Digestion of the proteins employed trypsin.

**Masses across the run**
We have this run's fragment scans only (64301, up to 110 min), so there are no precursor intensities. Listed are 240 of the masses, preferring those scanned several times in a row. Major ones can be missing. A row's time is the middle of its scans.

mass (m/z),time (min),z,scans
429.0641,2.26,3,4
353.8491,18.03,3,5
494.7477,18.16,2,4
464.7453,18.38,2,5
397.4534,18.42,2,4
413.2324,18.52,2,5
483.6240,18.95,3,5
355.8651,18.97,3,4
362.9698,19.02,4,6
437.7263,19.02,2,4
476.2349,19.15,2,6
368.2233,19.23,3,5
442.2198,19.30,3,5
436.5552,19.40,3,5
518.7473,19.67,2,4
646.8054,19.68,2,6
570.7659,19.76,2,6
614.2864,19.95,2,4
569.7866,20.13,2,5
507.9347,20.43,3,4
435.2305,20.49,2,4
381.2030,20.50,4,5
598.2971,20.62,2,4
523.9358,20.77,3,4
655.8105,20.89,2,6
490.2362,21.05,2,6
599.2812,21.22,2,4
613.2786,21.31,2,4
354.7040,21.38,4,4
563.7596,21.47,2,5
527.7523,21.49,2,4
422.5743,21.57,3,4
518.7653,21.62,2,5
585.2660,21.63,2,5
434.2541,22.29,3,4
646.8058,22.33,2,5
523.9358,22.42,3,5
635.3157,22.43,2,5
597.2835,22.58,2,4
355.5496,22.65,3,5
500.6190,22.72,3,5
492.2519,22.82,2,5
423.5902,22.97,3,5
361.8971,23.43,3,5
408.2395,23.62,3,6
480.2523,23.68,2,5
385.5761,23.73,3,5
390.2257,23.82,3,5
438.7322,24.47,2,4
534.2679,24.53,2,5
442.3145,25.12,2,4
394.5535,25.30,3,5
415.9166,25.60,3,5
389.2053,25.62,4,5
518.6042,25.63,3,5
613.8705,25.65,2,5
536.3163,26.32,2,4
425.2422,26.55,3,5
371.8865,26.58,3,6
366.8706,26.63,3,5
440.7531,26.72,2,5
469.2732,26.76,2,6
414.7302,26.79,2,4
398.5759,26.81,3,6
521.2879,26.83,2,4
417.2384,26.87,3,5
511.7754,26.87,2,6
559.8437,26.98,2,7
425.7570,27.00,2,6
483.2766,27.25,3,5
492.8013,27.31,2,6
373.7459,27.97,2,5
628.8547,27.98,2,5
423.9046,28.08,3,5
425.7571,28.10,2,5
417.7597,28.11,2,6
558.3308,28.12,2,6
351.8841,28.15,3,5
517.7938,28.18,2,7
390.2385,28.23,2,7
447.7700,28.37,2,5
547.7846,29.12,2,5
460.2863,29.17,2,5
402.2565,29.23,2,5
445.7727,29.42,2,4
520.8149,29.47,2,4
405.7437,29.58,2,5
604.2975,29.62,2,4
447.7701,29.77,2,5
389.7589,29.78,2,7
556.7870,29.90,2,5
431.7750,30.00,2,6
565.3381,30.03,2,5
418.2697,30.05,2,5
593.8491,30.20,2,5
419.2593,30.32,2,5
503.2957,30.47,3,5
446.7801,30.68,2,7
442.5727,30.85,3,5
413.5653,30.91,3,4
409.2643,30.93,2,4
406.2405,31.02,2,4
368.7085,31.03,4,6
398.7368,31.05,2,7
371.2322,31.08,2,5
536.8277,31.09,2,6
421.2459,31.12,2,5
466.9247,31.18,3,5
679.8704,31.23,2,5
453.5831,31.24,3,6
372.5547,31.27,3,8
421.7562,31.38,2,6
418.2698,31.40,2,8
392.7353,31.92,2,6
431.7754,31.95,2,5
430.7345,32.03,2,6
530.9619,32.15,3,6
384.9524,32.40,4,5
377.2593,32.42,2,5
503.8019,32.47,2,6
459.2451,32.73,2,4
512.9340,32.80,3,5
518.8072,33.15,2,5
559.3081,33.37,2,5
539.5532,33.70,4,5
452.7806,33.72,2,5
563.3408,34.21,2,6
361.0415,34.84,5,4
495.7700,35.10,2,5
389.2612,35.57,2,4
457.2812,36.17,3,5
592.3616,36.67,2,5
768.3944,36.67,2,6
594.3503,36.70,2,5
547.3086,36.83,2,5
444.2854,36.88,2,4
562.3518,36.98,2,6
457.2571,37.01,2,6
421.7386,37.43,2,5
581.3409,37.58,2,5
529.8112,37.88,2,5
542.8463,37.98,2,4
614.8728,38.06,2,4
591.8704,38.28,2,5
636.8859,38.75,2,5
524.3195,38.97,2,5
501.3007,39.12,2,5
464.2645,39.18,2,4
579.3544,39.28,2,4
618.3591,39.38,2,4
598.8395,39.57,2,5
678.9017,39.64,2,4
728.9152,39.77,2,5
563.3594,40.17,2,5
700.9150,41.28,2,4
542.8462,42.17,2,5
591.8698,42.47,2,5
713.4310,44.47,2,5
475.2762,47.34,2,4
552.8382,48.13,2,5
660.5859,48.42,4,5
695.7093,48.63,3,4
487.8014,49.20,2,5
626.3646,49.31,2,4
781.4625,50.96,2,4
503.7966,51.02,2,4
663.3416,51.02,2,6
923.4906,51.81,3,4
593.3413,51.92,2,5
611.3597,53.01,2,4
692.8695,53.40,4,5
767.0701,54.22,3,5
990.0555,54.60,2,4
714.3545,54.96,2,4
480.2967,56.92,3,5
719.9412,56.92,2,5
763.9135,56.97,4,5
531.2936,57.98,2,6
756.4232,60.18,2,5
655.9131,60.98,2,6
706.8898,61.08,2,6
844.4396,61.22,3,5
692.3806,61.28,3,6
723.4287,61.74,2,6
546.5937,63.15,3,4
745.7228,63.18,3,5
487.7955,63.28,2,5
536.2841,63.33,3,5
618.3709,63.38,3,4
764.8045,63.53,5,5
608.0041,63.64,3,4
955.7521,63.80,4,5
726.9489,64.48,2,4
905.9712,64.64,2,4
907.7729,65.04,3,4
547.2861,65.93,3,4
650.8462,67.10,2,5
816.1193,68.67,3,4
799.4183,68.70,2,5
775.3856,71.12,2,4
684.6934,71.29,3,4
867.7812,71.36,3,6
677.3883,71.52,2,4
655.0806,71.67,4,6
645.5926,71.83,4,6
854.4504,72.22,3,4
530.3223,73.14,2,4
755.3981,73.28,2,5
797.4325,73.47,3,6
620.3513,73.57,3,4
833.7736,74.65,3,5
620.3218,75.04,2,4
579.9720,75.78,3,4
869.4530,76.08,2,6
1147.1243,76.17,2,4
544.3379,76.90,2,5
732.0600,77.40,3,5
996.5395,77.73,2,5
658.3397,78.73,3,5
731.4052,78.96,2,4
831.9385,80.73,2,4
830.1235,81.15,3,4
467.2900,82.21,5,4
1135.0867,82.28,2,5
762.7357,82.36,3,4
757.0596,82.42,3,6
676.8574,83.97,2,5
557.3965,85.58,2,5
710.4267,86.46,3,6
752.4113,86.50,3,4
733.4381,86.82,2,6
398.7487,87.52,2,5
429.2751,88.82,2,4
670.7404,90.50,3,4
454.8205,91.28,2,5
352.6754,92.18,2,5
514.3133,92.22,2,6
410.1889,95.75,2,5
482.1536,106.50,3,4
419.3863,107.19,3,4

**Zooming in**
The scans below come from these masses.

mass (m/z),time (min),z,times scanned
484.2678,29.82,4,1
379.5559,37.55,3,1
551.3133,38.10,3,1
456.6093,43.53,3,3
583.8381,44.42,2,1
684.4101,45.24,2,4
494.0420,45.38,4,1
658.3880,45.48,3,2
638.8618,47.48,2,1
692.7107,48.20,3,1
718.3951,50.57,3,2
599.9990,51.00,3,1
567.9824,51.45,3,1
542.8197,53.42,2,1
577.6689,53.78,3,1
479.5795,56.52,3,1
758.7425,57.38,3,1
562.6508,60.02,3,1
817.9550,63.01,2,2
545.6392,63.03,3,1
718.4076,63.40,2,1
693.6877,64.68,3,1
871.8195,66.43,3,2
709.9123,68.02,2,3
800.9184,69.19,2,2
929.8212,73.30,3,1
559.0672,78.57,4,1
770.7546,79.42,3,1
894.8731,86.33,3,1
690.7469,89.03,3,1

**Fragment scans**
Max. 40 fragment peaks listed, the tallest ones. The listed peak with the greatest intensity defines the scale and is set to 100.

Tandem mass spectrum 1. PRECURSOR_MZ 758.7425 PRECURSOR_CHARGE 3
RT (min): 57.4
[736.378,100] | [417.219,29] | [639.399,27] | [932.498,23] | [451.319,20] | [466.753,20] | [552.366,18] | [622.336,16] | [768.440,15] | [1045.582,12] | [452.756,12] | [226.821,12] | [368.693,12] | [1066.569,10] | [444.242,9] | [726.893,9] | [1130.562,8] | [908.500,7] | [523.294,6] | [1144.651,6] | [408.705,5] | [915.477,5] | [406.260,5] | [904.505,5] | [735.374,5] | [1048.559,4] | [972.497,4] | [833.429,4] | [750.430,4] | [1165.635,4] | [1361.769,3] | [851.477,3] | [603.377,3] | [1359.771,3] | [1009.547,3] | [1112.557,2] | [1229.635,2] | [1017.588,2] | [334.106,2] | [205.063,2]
Suggested sequence: (tmtpro)-TTDNPVLVGTGM(ox)ESTK(tmtpro)
Confidence in the match: 99%
Alternatives: none
Peak annotations:
  736.378 b4+
  639.399 y3+
  932.498 b6+
  451.319 y1+
  552.366 y2+
  622.336 b3+
  768.440 y4+
  1045.582 b7+
  1066.569 y8-CH4SO+
  1130.562 y8+
  908.500 y6-CH4SO+
  1144.651 b8+
  915.477 y5+
  406.260 b1+
  904.505 a6+
  972.497 y6+
  833.429 b5+
  750.430 y4-H2O+
  1165.635 y9-CH4SO+
  851.477 y5-CH4SO+
  1009.547 y7-CH4SO+
  1112.557 y8-H2O+
  1229.635 y9+
  1017.588 a7+
  334.106 internal GM(ox)E
  205.063 internal GM(ox)

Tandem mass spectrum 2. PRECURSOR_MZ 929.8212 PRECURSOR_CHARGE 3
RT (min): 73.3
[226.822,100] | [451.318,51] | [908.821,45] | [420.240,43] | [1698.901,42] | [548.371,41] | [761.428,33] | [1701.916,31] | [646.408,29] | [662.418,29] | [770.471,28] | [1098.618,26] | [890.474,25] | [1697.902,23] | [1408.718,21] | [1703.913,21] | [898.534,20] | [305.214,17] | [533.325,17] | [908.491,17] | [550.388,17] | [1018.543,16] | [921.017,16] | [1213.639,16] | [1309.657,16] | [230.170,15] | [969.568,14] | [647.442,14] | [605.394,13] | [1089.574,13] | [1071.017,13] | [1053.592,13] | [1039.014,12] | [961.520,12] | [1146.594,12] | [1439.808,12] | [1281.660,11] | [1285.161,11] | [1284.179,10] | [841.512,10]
Suggested sequence: (tmtpro)-DAYGEVK(tmtpro)DNMFM(ox)DVPK(tmtpro)
Confidence in the match: 50%
Alternatives: (tmtpro)-DAYGEVK(tmtpro)DNM(ox)FMDVPK(tmtpro), probability 40%
Peak annotations, assuming the first:
  451.318 y1+
  908.821 precursor-CH4SO+++ isotope
  420.240 b1+
  548.371 y2+
  305.214 intact tag
  908.491 precursor-CH4SO+++
  647.442 y3+
  1071.017 b13++
Looks chimeric with: (tmtpro)-DLLDEAGAGYVK(tmtpro) (2+, m/z 930.02): b2+ 533.325, y2+ 550.388, b3+ 646.408, y4+ 770.471, y5+ 841.512, b5+ 890.474, y6+ 898.534, b6+ 961.520, y7+ 969.568, b8+ 1089.574, b9+ 1146.594, y9+ 1213.639, b10+ 1309.657, b11+ 1408.718, y11+ 1439.808

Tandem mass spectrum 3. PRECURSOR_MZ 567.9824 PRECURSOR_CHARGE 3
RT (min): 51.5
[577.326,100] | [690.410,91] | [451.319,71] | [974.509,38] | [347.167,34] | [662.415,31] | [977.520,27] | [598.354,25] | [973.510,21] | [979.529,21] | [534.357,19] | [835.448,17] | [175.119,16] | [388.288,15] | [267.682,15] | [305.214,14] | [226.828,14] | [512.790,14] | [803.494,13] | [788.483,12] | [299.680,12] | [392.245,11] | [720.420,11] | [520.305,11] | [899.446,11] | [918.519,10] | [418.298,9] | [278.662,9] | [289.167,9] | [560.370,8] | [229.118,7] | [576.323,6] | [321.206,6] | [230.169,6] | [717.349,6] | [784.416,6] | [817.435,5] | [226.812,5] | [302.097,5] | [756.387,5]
Suggested sequence: (tmtpro)-SQGLIDGEM(ox)K(tmtpro)
Confidence in the match: 99%
Alternatives: none
Peak annotations:
  577.326 b3+
  690.410 b4+
  451.319 y1+
  662.415 a4+
  598.354 y2+
  534.357 y2-CH4SO+
  835.448 y5-CH4SO+
  267.682 y2-CH4SO++
  305.214 intact tag
  803.494 b5+
  299.680 y2++
  392.245 b1+
  720.420 y4-CH4SO+
  520.305 b2+
  899.446 y5+
  918.519 b6+
  229.118 internal ID
  784.416 y4+
  302.097 internal DGE

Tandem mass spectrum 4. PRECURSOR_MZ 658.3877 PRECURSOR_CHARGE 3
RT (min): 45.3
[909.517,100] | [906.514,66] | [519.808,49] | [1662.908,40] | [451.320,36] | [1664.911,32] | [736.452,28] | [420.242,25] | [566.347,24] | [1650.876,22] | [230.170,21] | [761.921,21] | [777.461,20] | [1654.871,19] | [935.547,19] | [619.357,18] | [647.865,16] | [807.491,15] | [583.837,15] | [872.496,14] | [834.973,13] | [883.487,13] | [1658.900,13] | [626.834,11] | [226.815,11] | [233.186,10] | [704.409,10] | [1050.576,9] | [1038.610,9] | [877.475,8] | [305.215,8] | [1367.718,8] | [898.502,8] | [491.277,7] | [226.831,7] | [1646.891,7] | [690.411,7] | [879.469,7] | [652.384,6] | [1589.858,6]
Suggested sequence: (tmtpro)-DAK(tmtpro)DQAGIDK(tmtpro)
Confidence in the match: 99%
Alternatives: none
Peak annotations:
  519.808 b4++
  451.320 y1+
  736.452 y4+
  420.242 b1+
  566.347 y2+
  761.921 b9++
  777.461 y9++
  935.547 y6+
  619.357 b6++
  647.865 b7++
  807.491 y5+
  583.837 b5++
  704.409 b8++
  1050.576 y7+
  1038.610 b4+
  305.215 intact tag
  491.277 b2+
  652.384 precursor-H2O+++

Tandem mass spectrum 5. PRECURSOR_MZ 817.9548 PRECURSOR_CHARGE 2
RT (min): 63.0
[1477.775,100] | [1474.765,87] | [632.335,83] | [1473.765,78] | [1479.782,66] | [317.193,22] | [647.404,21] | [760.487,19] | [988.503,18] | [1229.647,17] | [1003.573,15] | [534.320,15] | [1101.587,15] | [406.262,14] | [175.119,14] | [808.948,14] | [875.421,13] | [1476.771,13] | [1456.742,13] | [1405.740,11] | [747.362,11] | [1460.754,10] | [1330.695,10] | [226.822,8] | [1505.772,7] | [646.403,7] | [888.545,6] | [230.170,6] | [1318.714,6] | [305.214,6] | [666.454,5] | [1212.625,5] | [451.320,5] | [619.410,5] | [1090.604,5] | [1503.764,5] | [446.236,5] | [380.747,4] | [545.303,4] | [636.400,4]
Suggested sequence: (tmtpro)-TQLLQDSVEAAR
Confidence in the match: 99%
Alternatives: none
Peak annotations:
  632.335 y6+
  317.193 y3+
  647.404 b3+
  760.487 b4+
  988.503 y9+
  1229.647 y11+
  1003.573 b6+
  534.320 b2+
  1101.587 y10+
  406.262 b1+
  175.119 y1+
  808.948 precursor-H2O++
  875.421 y8+
  747.362 y7+
  888.545 b5+
  1318.714 b9+
  305.214 intact tag
  1212.625 y11-NH3+
  619.410 a3+
  1090.604 b7+
  446.236 y4+
  545.303 y5+

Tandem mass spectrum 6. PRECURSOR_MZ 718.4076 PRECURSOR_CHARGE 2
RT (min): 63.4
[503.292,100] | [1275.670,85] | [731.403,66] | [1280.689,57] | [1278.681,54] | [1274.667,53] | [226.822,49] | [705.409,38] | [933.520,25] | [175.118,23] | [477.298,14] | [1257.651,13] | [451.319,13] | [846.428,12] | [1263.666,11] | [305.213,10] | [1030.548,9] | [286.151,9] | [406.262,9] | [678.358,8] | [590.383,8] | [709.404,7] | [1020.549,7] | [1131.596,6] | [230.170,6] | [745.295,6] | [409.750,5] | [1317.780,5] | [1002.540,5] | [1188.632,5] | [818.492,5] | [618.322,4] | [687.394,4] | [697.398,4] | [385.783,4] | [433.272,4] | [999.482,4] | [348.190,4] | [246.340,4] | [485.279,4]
Suggested sequence: (tmtpro)-TAIDLDSLQR
Confidence in the match: 99%
Alternatives: none
Peak annotations:
  503.292 y4+
  731.403 y6+
  705.409 b4+
  933.520 b6+
  175.118 y1+
  477.298 b2+
  846.428 y7+
  305.213 intact tag
  1030.548 y9+
  286.151 y2-NH3+
  406.262 b1+
  590.383 b3+
  709.404 precursor-H2O++
  1020.549 b7+
  1002.540 b7-H2O+
  818.492 b5+
  618.322 y5+
  687.394 b4-H2O+
  485.279 y4-H2O+

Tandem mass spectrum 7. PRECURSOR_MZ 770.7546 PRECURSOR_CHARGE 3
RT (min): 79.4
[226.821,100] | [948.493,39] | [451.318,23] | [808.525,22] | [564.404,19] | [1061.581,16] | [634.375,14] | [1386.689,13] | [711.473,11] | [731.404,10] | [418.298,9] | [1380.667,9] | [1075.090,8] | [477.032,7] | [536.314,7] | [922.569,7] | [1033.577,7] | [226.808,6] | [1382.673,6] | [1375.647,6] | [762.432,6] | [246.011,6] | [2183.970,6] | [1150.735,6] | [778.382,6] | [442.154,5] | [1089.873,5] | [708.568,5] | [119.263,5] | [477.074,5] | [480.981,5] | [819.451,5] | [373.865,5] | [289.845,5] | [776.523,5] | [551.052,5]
Suggested sequence: (tmtpro)-LTDQGEIPDDNPFIK(tmtpro)
Confidence in the match: 99%
Alternatives: none
Peak annotations:
  948.493 b6+
  451.318 y1+
  808.525 y4+
  564.404 y2+
  1061.581 b7+
  634.375 b3+
  711.473 y3+
  418.298 b1+
  922.569 y5+
  762.432 b4+
  442.154 internal PDDN
  819.451 b5+

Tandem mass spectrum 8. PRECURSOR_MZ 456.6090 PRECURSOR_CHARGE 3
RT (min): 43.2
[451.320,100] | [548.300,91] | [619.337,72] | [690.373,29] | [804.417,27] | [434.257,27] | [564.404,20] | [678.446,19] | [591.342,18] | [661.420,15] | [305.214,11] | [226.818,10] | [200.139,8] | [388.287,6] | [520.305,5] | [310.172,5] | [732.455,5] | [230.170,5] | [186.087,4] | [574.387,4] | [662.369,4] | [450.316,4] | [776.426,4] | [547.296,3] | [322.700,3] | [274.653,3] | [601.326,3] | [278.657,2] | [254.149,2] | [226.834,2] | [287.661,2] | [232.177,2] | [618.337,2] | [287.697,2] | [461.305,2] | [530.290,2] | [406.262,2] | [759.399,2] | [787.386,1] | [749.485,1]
Suggested sequence: (tmtpro)-ENAANIK(tmtpro)
Confidence in the match: 99%
Alternatives: none
Peak annotations:
  451.320 y1+
  548.300 b2+
  619.337 b3+
  690.373 b4+
  804.417 b5+
  434.257 b1+
  564.404 y2+
  678.446 y3+
  591.342 a3+
  661.420 y3-NH3+
  305.214 intact tag
  520.305 a2+
  732.455 y4-NH3+
  186.087 internal NA
  776.426 a5+
  601.326 b3-H2O+
  530.290 b2-H2O+
  406.262 a1+
  787.386 b5-NH3+
  749.485 y4+

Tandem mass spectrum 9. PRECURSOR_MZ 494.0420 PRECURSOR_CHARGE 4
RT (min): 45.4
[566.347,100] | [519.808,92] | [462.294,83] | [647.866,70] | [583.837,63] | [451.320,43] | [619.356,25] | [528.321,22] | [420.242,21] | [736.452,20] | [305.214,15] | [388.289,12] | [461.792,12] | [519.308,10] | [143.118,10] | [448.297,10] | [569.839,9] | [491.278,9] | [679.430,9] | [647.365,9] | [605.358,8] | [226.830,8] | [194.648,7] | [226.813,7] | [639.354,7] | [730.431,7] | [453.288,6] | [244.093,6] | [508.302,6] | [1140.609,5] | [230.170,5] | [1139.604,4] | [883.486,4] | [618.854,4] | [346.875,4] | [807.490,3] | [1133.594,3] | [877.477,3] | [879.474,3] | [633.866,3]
Same neutral mass as scan 4, at another charge and at about the same time. Shared peaks include that scan's b4++, b5++, b6++, b7++, y1+, y2+, y4+ and y5+.
Suggested sequence: (tmtpro)-DAK(tmtpro)DQAGIDK(tmtpro)
Confidence in the match: 99%
Alternatives: none
Peak annotations:
  566.347 y2+
  519.808 b4++
  462.294 b3++
  647.866 b7++
  583.837 b5++
  451.320 y1+
  619.356 b6++
  420.242 b1+
  736.452 y4+
  305.214 intact tag
  491.278 b2+
  679.430 y3+
  639.354 b7-NH3++
  453.288 b3-H2O++
  244.093 internal DQ
  807.490 y5+

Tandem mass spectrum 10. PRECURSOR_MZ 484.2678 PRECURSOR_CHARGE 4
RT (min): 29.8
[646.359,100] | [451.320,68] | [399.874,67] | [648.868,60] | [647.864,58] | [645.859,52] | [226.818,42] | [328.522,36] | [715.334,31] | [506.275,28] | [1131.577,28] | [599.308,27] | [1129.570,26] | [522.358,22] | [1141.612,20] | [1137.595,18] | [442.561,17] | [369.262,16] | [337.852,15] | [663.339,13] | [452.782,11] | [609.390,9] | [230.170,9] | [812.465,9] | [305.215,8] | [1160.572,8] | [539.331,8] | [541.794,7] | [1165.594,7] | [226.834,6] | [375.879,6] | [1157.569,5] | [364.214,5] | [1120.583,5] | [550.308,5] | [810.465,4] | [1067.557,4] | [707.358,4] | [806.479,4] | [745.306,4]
Suggested sequence: (tmtpro)-HREFHADAGSAK(tmtpro)
Confidence in the match: 99%
Alternatives: none
Peak annotations:
  451.320 y1+
  399.874 b7+++
  506.275 b5++
  599.308 b7++
  522.358 y2+
  442.561 b9+++
  337.852 b5+++
  663.339 b9++
  609.390 y3+
  305.215 intact tag
  541.794 b6++
  364.214 b3++

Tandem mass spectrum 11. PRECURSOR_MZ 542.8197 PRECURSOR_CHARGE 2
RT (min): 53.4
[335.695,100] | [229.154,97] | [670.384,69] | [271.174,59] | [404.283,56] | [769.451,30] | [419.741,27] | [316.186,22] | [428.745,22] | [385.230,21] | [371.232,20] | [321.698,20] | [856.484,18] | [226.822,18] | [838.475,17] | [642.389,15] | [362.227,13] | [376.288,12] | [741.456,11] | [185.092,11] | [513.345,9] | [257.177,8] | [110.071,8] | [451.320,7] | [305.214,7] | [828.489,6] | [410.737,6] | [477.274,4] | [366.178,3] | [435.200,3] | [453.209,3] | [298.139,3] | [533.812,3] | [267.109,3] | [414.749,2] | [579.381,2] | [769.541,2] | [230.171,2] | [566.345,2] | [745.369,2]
Suggested sequence: (tmtpro)-VHEVSPL
Confidence in the match: 90%
Alternatives: none
Peak annotations:
  229.154 y2+
  670.384 b3+
  404.283 b1+
  769.451 b4+
  419.741 b5-H2O++
  316.186 y3+
  428.745 b5++
  385.230 b4++
  856.484 b5+
  838.475 b5-H2O+
  642.389 a3+
  376.288 a1+
  741.456 a4+
  185.092 internal SP
  513.345 a2+
  110.071 imm(H)
  305.214 intact tag
  828.489 a5+
  477.274 b6++
  366.178 internal HEV
  453.209 internal HEVS
  533.812 precursor-H2O++
  267.109 internal HE

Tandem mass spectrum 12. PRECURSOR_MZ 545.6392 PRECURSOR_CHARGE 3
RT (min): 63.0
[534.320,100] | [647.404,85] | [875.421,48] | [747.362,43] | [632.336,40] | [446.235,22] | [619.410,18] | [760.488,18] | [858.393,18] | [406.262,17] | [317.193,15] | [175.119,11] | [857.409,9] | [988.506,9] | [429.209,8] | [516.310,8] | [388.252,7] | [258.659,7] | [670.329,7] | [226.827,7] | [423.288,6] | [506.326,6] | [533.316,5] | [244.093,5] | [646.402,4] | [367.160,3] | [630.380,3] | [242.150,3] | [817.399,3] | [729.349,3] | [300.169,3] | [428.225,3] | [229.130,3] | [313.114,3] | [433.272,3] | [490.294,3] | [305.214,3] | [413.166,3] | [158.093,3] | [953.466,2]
Same neutral mass as scan 5, at another charge and at about the same time. The peaks in common include that scan's b4+, y1+, y3+, y4+, y6+, y7+, y8+ and y9+.
Suggested sequence: (tmtpro)-TQLLQDSVEAAR
Confidence in the match: 99%
Alternatives: none
Peak annotations:
  534.320 b2+
  647.404 b3+
  875.421 y8+
  747.362 y7+
  632.336 y6+
  446.235 y4+
  619.410 a3+
  760.488 b4+
  858.393 y8-NH3+
  406.262 b1+
  317.193 y3+
  175.119 y1+
  857.409 y8-H2O+
  988.506 y9+
  429.209 y4-NH3+
  516.310 b2-H2O+
  506.326 a2+
  244.093 internal QD
  630.380 b3-NH3+
  242.150 internal QL
  729.349 y7-H2O+
  300.169 y3-NH3+
  428.225 y4-H2O+
  229.130 y2-NH3+
  305.214 intact tag
  158.093 y1-NH3+

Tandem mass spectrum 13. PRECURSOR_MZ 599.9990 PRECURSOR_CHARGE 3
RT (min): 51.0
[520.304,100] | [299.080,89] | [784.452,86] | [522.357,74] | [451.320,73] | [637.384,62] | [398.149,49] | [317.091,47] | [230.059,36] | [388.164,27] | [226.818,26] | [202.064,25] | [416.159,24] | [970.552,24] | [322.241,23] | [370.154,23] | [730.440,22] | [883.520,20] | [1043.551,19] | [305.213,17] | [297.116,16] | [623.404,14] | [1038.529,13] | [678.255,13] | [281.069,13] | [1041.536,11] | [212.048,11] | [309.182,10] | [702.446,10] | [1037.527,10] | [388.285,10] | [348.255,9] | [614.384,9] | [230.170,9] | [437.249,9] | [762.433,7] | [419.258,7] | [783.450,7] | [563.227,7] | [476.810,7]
Suggested sequence: (tmtpro)-TNPLQDSDTAK(tmtpro)
Confidence in the match: 99%
Alternatives: none
Peak annotations:
  520.304 b2+
  522.357 y2+
  451.320 y1+
  730.440 b4+
  305.213 intact tag
  623.404 y3+
  702.446 a4+

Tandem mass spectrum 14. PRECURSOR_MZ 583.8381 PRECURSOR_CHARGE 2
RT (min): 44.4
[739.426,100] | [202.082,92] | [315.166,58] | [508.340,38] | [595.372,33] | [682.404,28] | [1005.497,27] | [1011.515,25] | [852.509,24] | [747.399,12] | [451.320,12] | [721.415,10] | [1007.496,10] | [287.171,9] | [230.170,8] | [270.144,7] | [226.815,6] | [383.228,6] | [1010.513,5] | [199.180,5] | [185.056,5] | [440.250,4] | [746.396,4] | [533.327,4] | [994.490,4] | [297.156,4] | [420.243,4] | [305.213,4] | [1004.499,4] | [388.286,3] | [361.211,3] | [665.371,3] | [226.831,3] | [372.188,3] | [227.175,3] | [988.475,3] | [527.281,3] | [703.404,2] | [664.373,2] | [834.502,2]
Suggested sequence: SNLLGSSGK(tmtpro)
Confidence in the match: 99%
Alternatives: none
Peak annotations:
  739.426 y5+
  202.082 b2+
  315.166 b3+
  508.340 y2+
  595.372 y3+
  682.404 y4+
  852.509 y6+
  451.320 y1+
  721.415 y5-H2O+
  287.171 a3+
  199.180 internal LL-CO
  185.056 b2-NH3+
  297.156 b3-H2O+
  305.213 intact tag
  361.211 y5-H2O++
  227.175 internal LL
  834.502 y6-H2O+

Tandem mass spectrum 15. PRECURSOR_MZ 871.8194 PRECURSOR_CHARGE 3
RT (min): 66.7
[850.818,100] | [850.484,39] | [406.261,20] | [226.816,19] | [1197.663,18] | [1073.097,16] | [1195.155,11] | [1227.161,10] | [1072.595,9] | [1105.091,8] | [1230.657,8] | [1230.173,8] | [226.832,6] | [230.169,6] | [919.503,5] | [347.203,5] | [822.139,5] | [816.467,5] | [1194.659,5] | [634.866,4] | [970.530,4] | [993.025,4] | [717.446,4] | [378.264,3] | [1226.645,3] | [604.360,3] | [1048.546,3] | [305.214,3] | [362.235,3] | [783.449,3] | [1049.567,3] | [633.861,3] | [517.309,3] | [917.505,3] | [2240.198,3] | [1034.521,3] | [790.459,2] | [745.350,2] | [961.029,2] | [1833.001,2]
Suggested sequence: (tmtpro)-TPTISDEVK(tmtpro)QEM(ox)LAVATR
Confidence in the match: 90%
Alternatives: none
Peak annotations:
  850.818 precursor-CH4SO+++ isotope
  850.484 precursor-CH4SO+++
  406.261 b1+
  919.503 b6+
  347.203 y3+
  970.530 y9-CH4SO+
  717.446 b4+
  378.264 a1+
  604.360 b3+
  1048.546 b7+
  305.214 intact tag
  783.449 y11++
  517.309 y5+
  1034.521 y9+
  790.459 b9++
  1833.001 y14-CH4SO+

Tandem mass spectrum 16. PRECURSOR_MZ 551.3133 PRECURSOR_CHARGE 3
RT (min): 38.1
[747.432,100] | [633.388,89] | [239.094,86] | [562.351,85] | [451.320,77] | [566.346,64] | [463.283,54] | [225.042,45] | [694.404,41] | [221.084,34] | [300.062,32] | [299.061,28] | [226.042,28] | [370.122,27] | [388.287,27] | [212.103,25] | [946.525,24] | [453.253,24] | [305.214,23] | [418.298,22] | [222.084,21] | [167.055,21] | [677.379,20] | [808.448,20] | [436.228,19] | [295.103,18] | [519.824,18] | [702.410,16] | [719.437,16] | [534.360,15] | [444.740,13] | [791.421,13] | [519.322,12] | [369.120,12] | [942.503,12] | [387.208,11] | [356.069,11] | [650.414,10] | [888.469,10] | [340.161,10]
Suggested sequence: (tmtpro)-GTVANPNQDK(tmtpro)
Confidence in the match: 99%
Alternatives: none
Peak annotations:
  747.432 b5+
  633.388 b4+
  562.351 b3+
  451.320 y1+
  566.346 y2+
  463.283 b2+
  694.404 y3+
  212.103 internal NP
  453.253 y5++
  305.214 intact tag
  677.379 y3-NH3+
  808.448 y4+
  719.437 a5+
  534.360 a3+
  444.740 y5-NH3++
  791.421 y4-NH3+
  888.469 y5-NH3+
  340.161 internal PNQ

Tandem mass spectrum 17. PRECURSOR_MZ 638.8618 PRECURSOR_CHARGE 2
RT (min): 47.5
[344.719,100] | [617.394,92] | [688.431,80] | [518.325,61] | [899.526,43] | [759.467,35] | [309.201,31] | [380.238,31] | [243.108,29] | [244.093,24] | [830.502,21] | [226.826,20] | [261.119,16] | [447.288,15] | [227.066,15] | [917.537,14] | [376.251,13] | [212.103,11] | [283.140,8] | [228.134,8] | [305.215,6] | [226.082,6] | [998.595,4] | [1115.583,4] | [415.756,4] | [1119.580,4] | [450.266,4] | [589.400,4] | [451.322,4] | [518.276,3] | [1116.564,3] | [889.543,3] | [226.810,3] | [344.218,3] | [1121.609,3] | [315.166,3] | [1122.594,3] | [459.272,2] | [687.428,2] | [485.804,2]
Suggested sequence: (tmtpro)-AAAVAAASVQN
Confidence in the match: 99%
Alternatives: none
Peak annotations:
  617.394 b4+
  688.431 b5+
  518.325 b3+
  899.526 b8-H2O+
  759.467 b6+
  243.108 y2-H2O+
  244.093 y2-NH3+
  830.502 b7+
  261.119 y2+
  447.288 b2+
  917.537 b8+
  376.251 b1+
  228.134 internal VQ
  305.215 intact tag
  998.595 b9-H2O+
  589.400 a4+
  889.543 a8+
  315.166 internal SVQ

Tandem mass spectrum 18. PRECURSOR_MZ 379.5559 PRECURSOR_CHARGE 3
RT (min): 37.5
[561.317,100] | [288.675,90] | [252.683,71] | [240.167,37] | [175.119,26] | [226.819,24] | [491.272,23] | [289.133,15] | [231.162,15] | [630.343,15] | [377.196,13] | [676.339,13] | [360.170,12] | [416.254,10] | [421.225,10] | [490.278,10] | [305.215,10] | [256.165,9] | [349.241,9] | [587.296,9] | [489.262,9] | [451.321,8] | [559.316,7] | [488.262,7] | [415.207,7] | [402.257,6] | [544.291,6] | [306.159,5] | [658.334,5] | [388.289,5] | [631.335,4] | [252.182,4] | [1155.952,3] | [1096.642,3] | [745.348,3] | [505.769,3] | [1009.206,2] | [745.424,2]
Suggested sequence: (tmtpro)-RN(deam)ALAMR
Confidence in the match: 99%
Alternatives: none
Peak annotations:
  561.317 y5+
  288.675 b2++
  175.119 y1+
  289.133 y2-NH3+
  231.162 b1++
  377.196 y3+
  676.339 y6+
  360.170 y3-NH3+
  416.254 b5++
  490.278 y4+
  305.215 intact tag
  256.165 internal ALA
  559.316 b2-NH3+
  544.291 y5-NH3+
  306.159 y2+

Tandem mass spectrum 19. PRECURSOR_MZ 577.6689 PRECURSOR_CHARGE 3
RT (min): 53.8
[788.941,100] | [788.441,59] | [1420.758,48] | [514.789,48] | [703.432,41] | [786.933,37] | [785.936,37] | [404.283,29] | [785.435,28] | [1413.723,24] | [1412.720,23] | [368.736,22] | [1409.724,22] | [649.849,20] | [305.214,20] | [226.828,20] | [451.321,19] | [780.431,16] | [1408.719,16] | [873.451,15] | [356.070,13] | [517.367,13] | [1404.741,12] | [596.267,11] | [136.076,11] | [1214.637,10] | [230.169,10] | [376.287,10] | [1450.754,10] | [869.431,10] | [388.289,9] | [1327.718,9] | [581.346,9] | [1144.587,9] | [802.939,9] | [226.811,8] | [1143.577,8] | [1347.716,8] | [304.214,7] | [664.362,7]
Suggested sequence: (tmtpro)-VIADYEERK(tmtpro)
Confidence in the match: 99%
Alternatives: none
Peak annotations:
  514.789 y5++
  703.432 b4+
  404.283 b1+
  368.736 y3++
  305.214 intact tag
  451.321 y1+
  517.367 b2+
  136.076 imm(Y)
  1214.637 y7+
  376.287 a1+
  1327.718 y8+
  304.214 y2++
  664.362 y8++

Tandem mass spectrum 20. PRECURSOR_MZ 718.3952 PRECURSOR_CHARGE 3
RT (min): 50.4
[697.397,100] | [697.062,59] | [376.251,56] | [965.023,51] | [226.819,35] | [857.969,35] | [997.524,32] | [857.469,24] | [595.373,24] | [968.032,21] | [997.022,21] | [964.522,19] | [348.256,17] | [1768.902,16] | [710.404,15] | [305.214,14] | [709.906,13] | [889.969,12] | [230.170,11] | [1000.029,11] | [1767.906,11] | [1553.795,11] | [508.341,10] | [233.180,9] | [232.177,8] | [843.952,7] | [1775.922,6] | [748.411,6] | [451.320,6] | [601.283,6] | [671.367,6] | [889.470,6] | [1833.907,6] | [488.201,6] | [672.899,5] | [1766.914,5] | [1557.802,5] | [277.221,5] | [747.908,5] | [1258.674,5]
Suggested sequence: (tmtpro)-APM(ox)DEFK(tmtpro)DSGK(tmtpro)
Confidence in the match: 95%
Alternatives: none
Peak annotations:
  697.397 precursor-CH4SO+++ isotope
  697.062 precursor-CH4SO+++
  376.251 b1+
  857.969 y10-CH4SO++ isotope
  857.469 y10-CH4SO++
  595.373 y3+
  348.256 a1+
  710.404 y4+
  305.214 intact tag
  709.906 y7++
  508.341 y2+
  451.320 y1+
  671.367 b4-CH4SO+
  889.470 y10++

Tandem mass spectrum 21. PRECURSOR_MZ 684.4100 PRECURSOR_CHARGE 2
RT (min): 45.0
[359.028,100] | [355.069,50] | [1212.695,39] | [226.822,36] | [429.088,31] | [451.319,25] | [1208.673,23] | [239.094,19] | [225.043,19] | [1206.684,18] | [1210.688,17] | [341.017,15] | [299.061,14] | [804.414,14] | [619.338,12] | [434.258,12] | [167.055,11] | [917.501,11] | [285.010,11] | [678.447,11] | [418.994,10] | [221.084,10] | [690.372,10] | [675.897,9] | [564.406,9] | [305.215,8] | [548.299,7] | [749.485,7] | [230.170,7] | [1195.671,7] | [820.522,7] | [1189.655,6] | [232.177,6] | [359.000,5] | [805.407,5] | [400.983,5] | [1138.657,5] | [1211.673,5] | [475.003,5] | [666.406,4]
The same neutral mass as scan 8, at another charge, but 2 min later. Shared peaks include scan 8's b2+, b3+, b4+, b5+, y1+, y2+, y3+ and y4+.
Suggested sequence: (tmtpro)-ENAANIK(tmtpro)
Confidence in the match: 99%
Alternatives: none
Peak annotations:
  451.319 y1+
  804.414 b5+
  619.338 b3+
  434.258 b1+
  917.501 b6+
  678.447 y3+
  690.372 b4+
  675.897 precursor-NH3++
  564.406 y2+
  305.215 intact tag
  548.299 b2+
  749.485 y4+
  820.522 y5+

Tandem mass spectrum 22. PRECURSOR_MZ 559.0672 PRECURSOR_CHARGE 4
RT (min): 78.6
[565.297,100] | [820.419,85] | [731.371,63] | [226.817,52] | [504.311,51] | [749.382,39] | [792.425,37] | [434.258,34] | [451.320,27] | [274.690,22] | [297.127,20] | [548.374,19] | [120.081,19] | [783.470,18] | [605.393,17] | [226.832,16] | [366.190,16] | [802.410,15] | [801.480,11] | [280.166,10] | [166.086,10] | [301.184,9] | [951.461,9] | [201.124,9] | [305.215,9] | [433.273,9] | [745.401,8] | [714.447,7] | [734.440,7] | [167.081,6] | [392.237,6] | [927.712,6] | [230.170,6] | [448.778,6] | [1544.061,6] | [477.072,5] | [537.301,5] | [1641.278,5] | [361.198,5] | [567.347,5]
Suggested sequence: (tmtpro)-AGAPLSIEEVDLEGPK(tmtpro)
Confidence in the match: 99%
Alternatives: none
Peak annotations:
  504.311 b3+
  451.320 y1+
  274.690 y2++
  548.374 y2+
  783.470 b6-H2O+
  605.393 y3+
  801.480 b6+
  305.215 intact tag
  433.273 b2+
  714.447 b5+
  734.440 y4+

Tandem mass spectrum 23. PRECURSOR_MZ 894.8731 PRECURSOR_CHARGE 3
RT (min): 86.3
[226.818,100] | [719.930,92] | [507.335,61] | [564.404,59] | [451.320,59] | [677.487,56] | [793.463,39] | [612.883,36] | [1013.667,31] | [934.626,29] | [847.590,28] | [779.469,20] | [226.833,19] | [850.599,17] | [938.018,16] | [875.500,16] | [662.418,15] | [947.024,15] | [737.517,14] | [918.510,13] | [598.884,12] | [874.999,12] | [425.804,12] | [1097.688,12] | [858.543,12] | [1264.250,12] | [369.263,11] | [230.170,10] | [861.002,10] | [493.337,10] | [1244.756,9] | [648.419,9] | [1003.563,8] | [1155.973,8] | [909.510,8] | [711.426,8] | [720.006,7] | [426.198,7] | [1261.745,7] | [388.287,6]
Suggested sequence: (tmtpro)-K(tmtpro)LYPNVDFYSGIILK(tmtpro)
Confidence in the match: 99%
Alternatives: none
Peak annotations:
  719.930 b7++
  507.335 b3++
  564.404 y2+
  451.320 y1+
  677.487 y3+
  793.463 b8++
  612.883 b5++
  1013.667 b3+
  934.626 y6+
  847.590 y5+
  850.599 b2+
  938.018 b11-H2O++
  875.500 b9++ isotope
  662.418 b6++
  947.024 b11++
  737.517 b1+
  918.510 b10++
  874.999 b9++
  425.804 b2++
  1097.688 y7+
  369.263 b1++
  1244.756 y8+
  1003.563 b12++
  909.510 b10-H2O++
  426.198 internal PNVD

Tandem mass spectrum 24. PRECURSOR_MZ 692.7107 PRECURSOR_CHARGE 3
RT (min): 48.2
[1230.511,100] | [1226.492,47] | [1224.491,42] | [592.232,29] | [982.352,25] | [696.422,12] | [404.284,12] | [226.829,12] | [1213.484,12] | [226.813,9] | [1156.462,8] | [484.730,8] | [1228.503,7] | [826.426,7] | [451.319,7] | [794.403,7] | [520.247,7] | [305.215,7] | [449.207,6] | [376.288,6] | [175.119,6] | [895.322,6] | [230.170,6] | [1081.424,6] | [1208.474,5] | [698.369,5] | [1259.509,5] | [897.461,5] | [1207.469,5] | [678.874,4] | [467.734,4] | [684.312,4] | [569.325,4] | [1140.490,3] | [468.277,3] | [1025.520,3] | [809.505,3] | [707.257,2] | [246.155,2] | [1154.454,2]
Suggested sequence: (tmtpro)-YTEQAQNQIGSTK(tmtpro)
Confidence in the match: 90%
Alternatives: none
Peak annotations:
  696.422 y4+
  826.426 b4+
  451.319 y1+
  305.215 intact tag
  698.369 b3+
  897.461 b5+
  569.325 b2+
  468.277 b1+
  1025.520 b6+
  809.505 y5+

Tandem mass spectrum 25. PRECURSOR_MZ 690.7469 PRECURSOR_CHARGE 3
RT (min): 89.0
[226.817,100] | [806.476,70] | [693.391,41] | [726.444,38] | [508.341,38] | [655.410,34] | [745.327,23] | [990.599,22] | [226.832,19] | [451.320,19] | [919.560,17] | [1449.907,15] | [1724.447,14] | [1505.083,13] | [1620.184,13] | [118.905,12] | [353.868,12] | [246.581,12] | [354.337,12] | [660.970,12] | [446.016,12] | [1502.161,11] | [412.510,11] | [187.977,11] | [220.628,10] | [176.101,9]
Suggested sequence: (tmtpro)-MISGILASPGIAFGK(tmtpro)
Confidence in the match: 99%
Alternatives: none
Peak annotations:
  806.476 b5+
  693.391 b4+
  726.444 y4+
  508.341 y2+
  655.410 y3+
  990.599 b7+
  451.320 y1+
  919.560 b6+

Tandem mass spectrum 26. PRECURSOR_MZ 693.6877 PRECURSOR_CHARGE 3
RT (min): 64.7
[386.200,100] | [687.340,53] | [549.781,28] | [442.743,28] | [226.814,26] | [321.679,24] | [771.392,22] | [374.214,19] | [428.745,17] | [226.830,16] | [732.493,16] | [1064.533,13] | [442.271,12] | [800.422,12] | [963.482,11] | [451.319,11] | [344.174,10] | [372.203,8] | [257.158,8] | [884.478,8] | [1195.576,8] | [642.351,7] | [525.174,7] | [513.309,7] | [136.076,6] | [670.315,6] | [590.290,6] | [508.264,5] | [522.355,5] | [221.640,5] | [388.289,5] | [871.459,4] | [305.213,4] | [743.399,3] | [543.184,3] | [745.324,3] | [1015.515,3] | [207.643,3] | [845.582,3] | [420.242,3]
Suggested sequence: (tmtpro)-HAEEIMTYLPTDQAR
Confidence in the match: 99%
Alternatives: none
Peak annotations:
  386.200 b4++
  687.340 y6+
  549.781 b7-H2O++
  442.743 b5++
  321.679 b3++
  771.392 b4+
  374.214 y3+
  1064.533 y9+
  442.271 b1+
  800.422 y7+
  963.482 y8+
  344.174 y6++
  257.158 b2++
  884.478 b5+
  1195.576 y10+
  642.351 b3+
  513.309 b2+
  136.076 imm(Y)
  670.315 y6-NH3+
  590.290 y5+
  508.264 b6++
  221.640 b1++
  305.213 intact tag
  743.399 a4+
  1015.515 b6+

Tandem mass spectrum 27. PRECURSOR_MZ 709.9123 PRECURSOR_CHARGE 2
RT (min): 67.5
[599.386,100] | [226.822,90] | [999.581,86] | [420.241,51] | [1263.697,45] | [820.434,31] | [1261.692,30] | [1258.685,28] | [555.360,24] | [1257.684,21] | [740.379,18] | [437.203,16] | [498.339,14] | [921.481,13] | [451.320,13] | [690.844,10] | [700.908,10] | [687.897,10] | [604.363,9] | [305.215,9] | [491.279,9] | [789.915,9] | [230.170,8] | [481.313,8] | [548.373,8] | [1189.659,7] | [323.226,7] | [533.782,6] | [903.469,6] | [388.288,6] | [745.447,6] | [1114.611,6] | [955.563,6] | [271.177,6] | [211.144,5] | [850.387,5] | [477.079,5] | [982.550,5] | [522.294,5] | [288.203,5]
Suggested sequence: (tmtpro)-N(deam)AITDTPLLR
Confidence in the match: 99%
Alternatives: none
Peak annotations:
  599.386 y5+
  999.581 y9+
  420.241 b1+
  820.434 b5+
  498.339 y4+
  921.481 b6+
  700.908 precursor-H2O++
  604.363 b3+
  305.215 intact tag
  491.279 b2+
  481.313 y4-NH3+
  903.469 b6-H2O+
  271.177 y2-NH3+
  211.144 internal PL
  982.550 y9-NH3+
  288.203 y2+

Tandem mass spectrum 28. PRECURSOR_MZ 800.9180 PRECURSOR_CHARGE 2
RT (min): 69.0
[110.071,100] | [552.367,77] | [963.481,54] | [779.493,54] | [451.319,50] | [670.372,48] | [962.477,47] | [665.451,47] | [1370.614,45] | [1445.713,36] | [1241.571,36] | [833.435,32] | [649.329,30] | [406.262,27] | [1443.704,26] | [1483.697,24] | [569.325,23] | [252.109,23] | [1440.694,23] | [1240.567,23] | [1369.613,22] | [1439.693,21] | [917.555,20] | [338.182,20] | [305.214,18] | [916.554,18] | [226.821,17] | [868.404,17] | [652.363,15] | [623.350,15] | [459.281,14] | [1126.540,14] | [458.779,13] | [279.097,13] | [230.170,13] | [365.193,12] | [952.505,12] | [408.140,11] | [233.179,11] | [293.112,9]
Suggested sequence: (tmtpro)-AVEMQDLSTFR
Confidence in the match: 45%
Alternatives: something else, probability 55%
Peak annotations:
  305.214 intact tag
  623.350 y5+
  1126.540 y9+
Looks chimeric with: (tmtpro)-TYTYEYDELHNLTK(tmtpro) (3+, m/z 800.08): y1+ 451.319, y2+ 552.367, b2+ 569.325, y3+ 665.451, b3+ 670.372, y4+ 779.493, b4+ 833.435, y5+ 916.554, b5+ 962.477, b7+ 1240.567, b8+ 1369.613

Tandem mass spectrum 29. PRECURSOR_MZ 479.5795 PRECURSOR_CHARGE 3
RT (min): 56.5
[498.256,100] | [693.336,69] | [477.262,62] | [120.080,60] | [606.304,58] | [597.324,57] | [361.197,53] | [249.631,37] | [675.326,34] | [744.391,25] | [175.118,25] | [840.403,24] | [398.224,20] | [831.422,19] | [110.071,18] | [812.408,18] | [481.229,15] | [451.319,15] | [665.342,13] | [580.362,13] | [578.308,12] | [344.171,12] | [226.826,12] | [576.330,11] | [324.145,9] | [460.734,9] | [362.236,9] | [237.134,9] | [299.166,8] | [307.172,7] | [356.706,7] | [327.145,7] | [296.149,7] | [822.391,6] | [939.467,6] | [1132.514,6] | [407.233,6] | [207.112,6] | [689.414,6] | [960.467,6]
Suggested sequence: (tmtpro)-GDESFVHWR
Confidence in the match: 99%
Alternatives: none
Peak annotations:
  498.256 y3+
  693.336 b4+
  477.262 b2+
  120.080 imm(F)
  606.304 b3+
  597.324 y4+
  361.197 y2+
  249.631 y3++
  675.326 b4-H2O+
  744.391 y5+
  175.118 y1+
  840.403 b5+
  831.422 y6+
  110.071 imm(H)
  812.408 a5+
  481.229 y3-NH3+
  665.342 a4+
  578.308 a3+
  344.171 y2-NH3+
  324.145 internal HW
  362.236 b1+
  237.134 internal VH
  299.166 y4++
  296.149 internal HW-CO
  822.391 b5-H2O+
  939.467 b6+
  960.467 y7+

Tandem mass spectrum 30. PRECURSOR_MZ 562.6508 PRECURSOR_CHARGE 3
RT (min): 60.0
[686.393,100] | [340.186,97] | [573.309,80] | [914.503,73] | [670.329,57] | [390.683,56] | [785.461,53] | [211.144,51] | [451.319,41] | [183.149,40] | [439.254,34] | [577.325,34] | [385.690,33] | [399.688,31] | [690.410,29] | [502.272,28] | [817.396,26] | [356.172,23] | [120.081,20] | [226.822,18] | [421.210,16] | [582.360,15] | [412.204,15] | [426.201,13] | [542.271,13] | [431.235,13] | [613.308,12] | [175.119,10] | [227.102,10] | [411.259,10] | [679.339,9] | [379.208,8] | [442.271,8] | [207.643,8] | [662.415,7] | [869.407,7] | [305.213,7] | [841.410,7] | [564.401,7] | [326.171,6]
Relative to scan 3, this peptide measures about 15.99 Da lighter. Shared peaks include scan 3's b3+, b4+ and y1+. Moved by the same mass: scan 3's y2+ to 582.360.
Suggested sequence: (tmtpro)-SQGLIDGEMK(tmtpro)
Confidence in the match: 90%
Alternatives: none
Peak annotations:
  451.319 y1+
  577.325 b3+
  690.410 b4+
  582.360 y2+
  662.415 a4+
  305.213 intact tag

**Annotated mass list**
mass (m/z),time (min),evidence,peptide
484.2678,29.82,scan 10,(tmtpro)-HREFHADAGSAK(tmtpro)
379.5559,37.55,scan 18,(tmtpro)-RN(deam)ALAMR
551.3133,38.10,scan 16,(tmtpro)-GTVANPNQDK(tmtpro)
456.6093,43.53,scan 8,(tmtpro)-ENAANIK(tmtpro)
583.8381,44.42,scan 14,SNLLGSSGK(tmtpro)
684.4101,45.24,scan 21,(tmtpro)-ENAANIK(tmtpro)
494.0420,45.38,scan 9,(tmtpro)-DAK(tmtpro)DQAGIDK(tmtpro)
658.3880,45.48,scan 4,(tmtpro)-DAK(tmtpro)DQAGIDK(tmtpro)
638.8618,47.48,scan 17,(tmtpro)-AAAVAAASVQN
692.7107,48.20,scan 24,(tmtpro)-YTEQAQNQIGSTK(tmtpro)
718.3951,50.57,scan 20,(tmtpro)-APM(ox)DEFK(tmtpro)DSGK(tmtpro)
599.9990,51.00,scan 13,(tmtpro)-TNPLQDSDTAK(tmtpro)
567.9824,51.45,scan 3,(tmtpro)-SQGLIDGEM(ox)K(tmtpro)
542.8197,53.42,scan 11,(tmtpro)-VHEVSPL
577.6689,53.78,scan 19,(tmtpro)-VIADYEERK(tmtpro)
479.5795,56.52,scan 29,(tmtpro)-GDESFVHWR
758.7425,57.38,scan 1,(tmtpro)-TTDNPVLVGTGM(ox)ESTK(tmtpro)
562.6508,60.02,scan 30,(tmtpro)-SQGLIDGEMK(tmtpro)
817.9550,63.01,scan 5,(tmtpro)-TQLLQDSVEAAR
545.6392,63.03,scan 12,(tmtpro)-TQLLQDSVEAAR
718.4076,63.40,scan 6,(tmtpro)-TAIDLDSLQR
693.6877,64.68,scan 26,(tmtpro)-HAEEIMTYLPTDQAR
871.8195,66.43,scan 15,(tmtpro)-TPTISDEVK(tmtpro)QEM(ox)LAVATR
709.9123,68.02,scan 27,(tmtpro)-N(deam)AITDTPLLR
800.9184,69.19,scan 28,(tmtpro)-AVEMQDLSTFR (only a guess)
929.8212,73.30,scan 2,(tmtpro)-DAYGEVK(tmtpro)DNMFM(ox)DVPK(tmtpro) (site uncertain)
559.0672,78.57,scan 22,(tmtpro)-AGAPLSIEEVDLEGPK(tmtpro)
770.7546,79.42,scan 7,(tmtpro)-LTDQGEIPDDNPFIK(tmtpro)
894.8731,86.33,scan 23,(tmtpro)-K(tmtpro)LYPNVDFYSGIILK(tmtpro)
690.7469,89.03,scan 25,(tmtpro)-MISGILASPGIAFGK(tmtpro)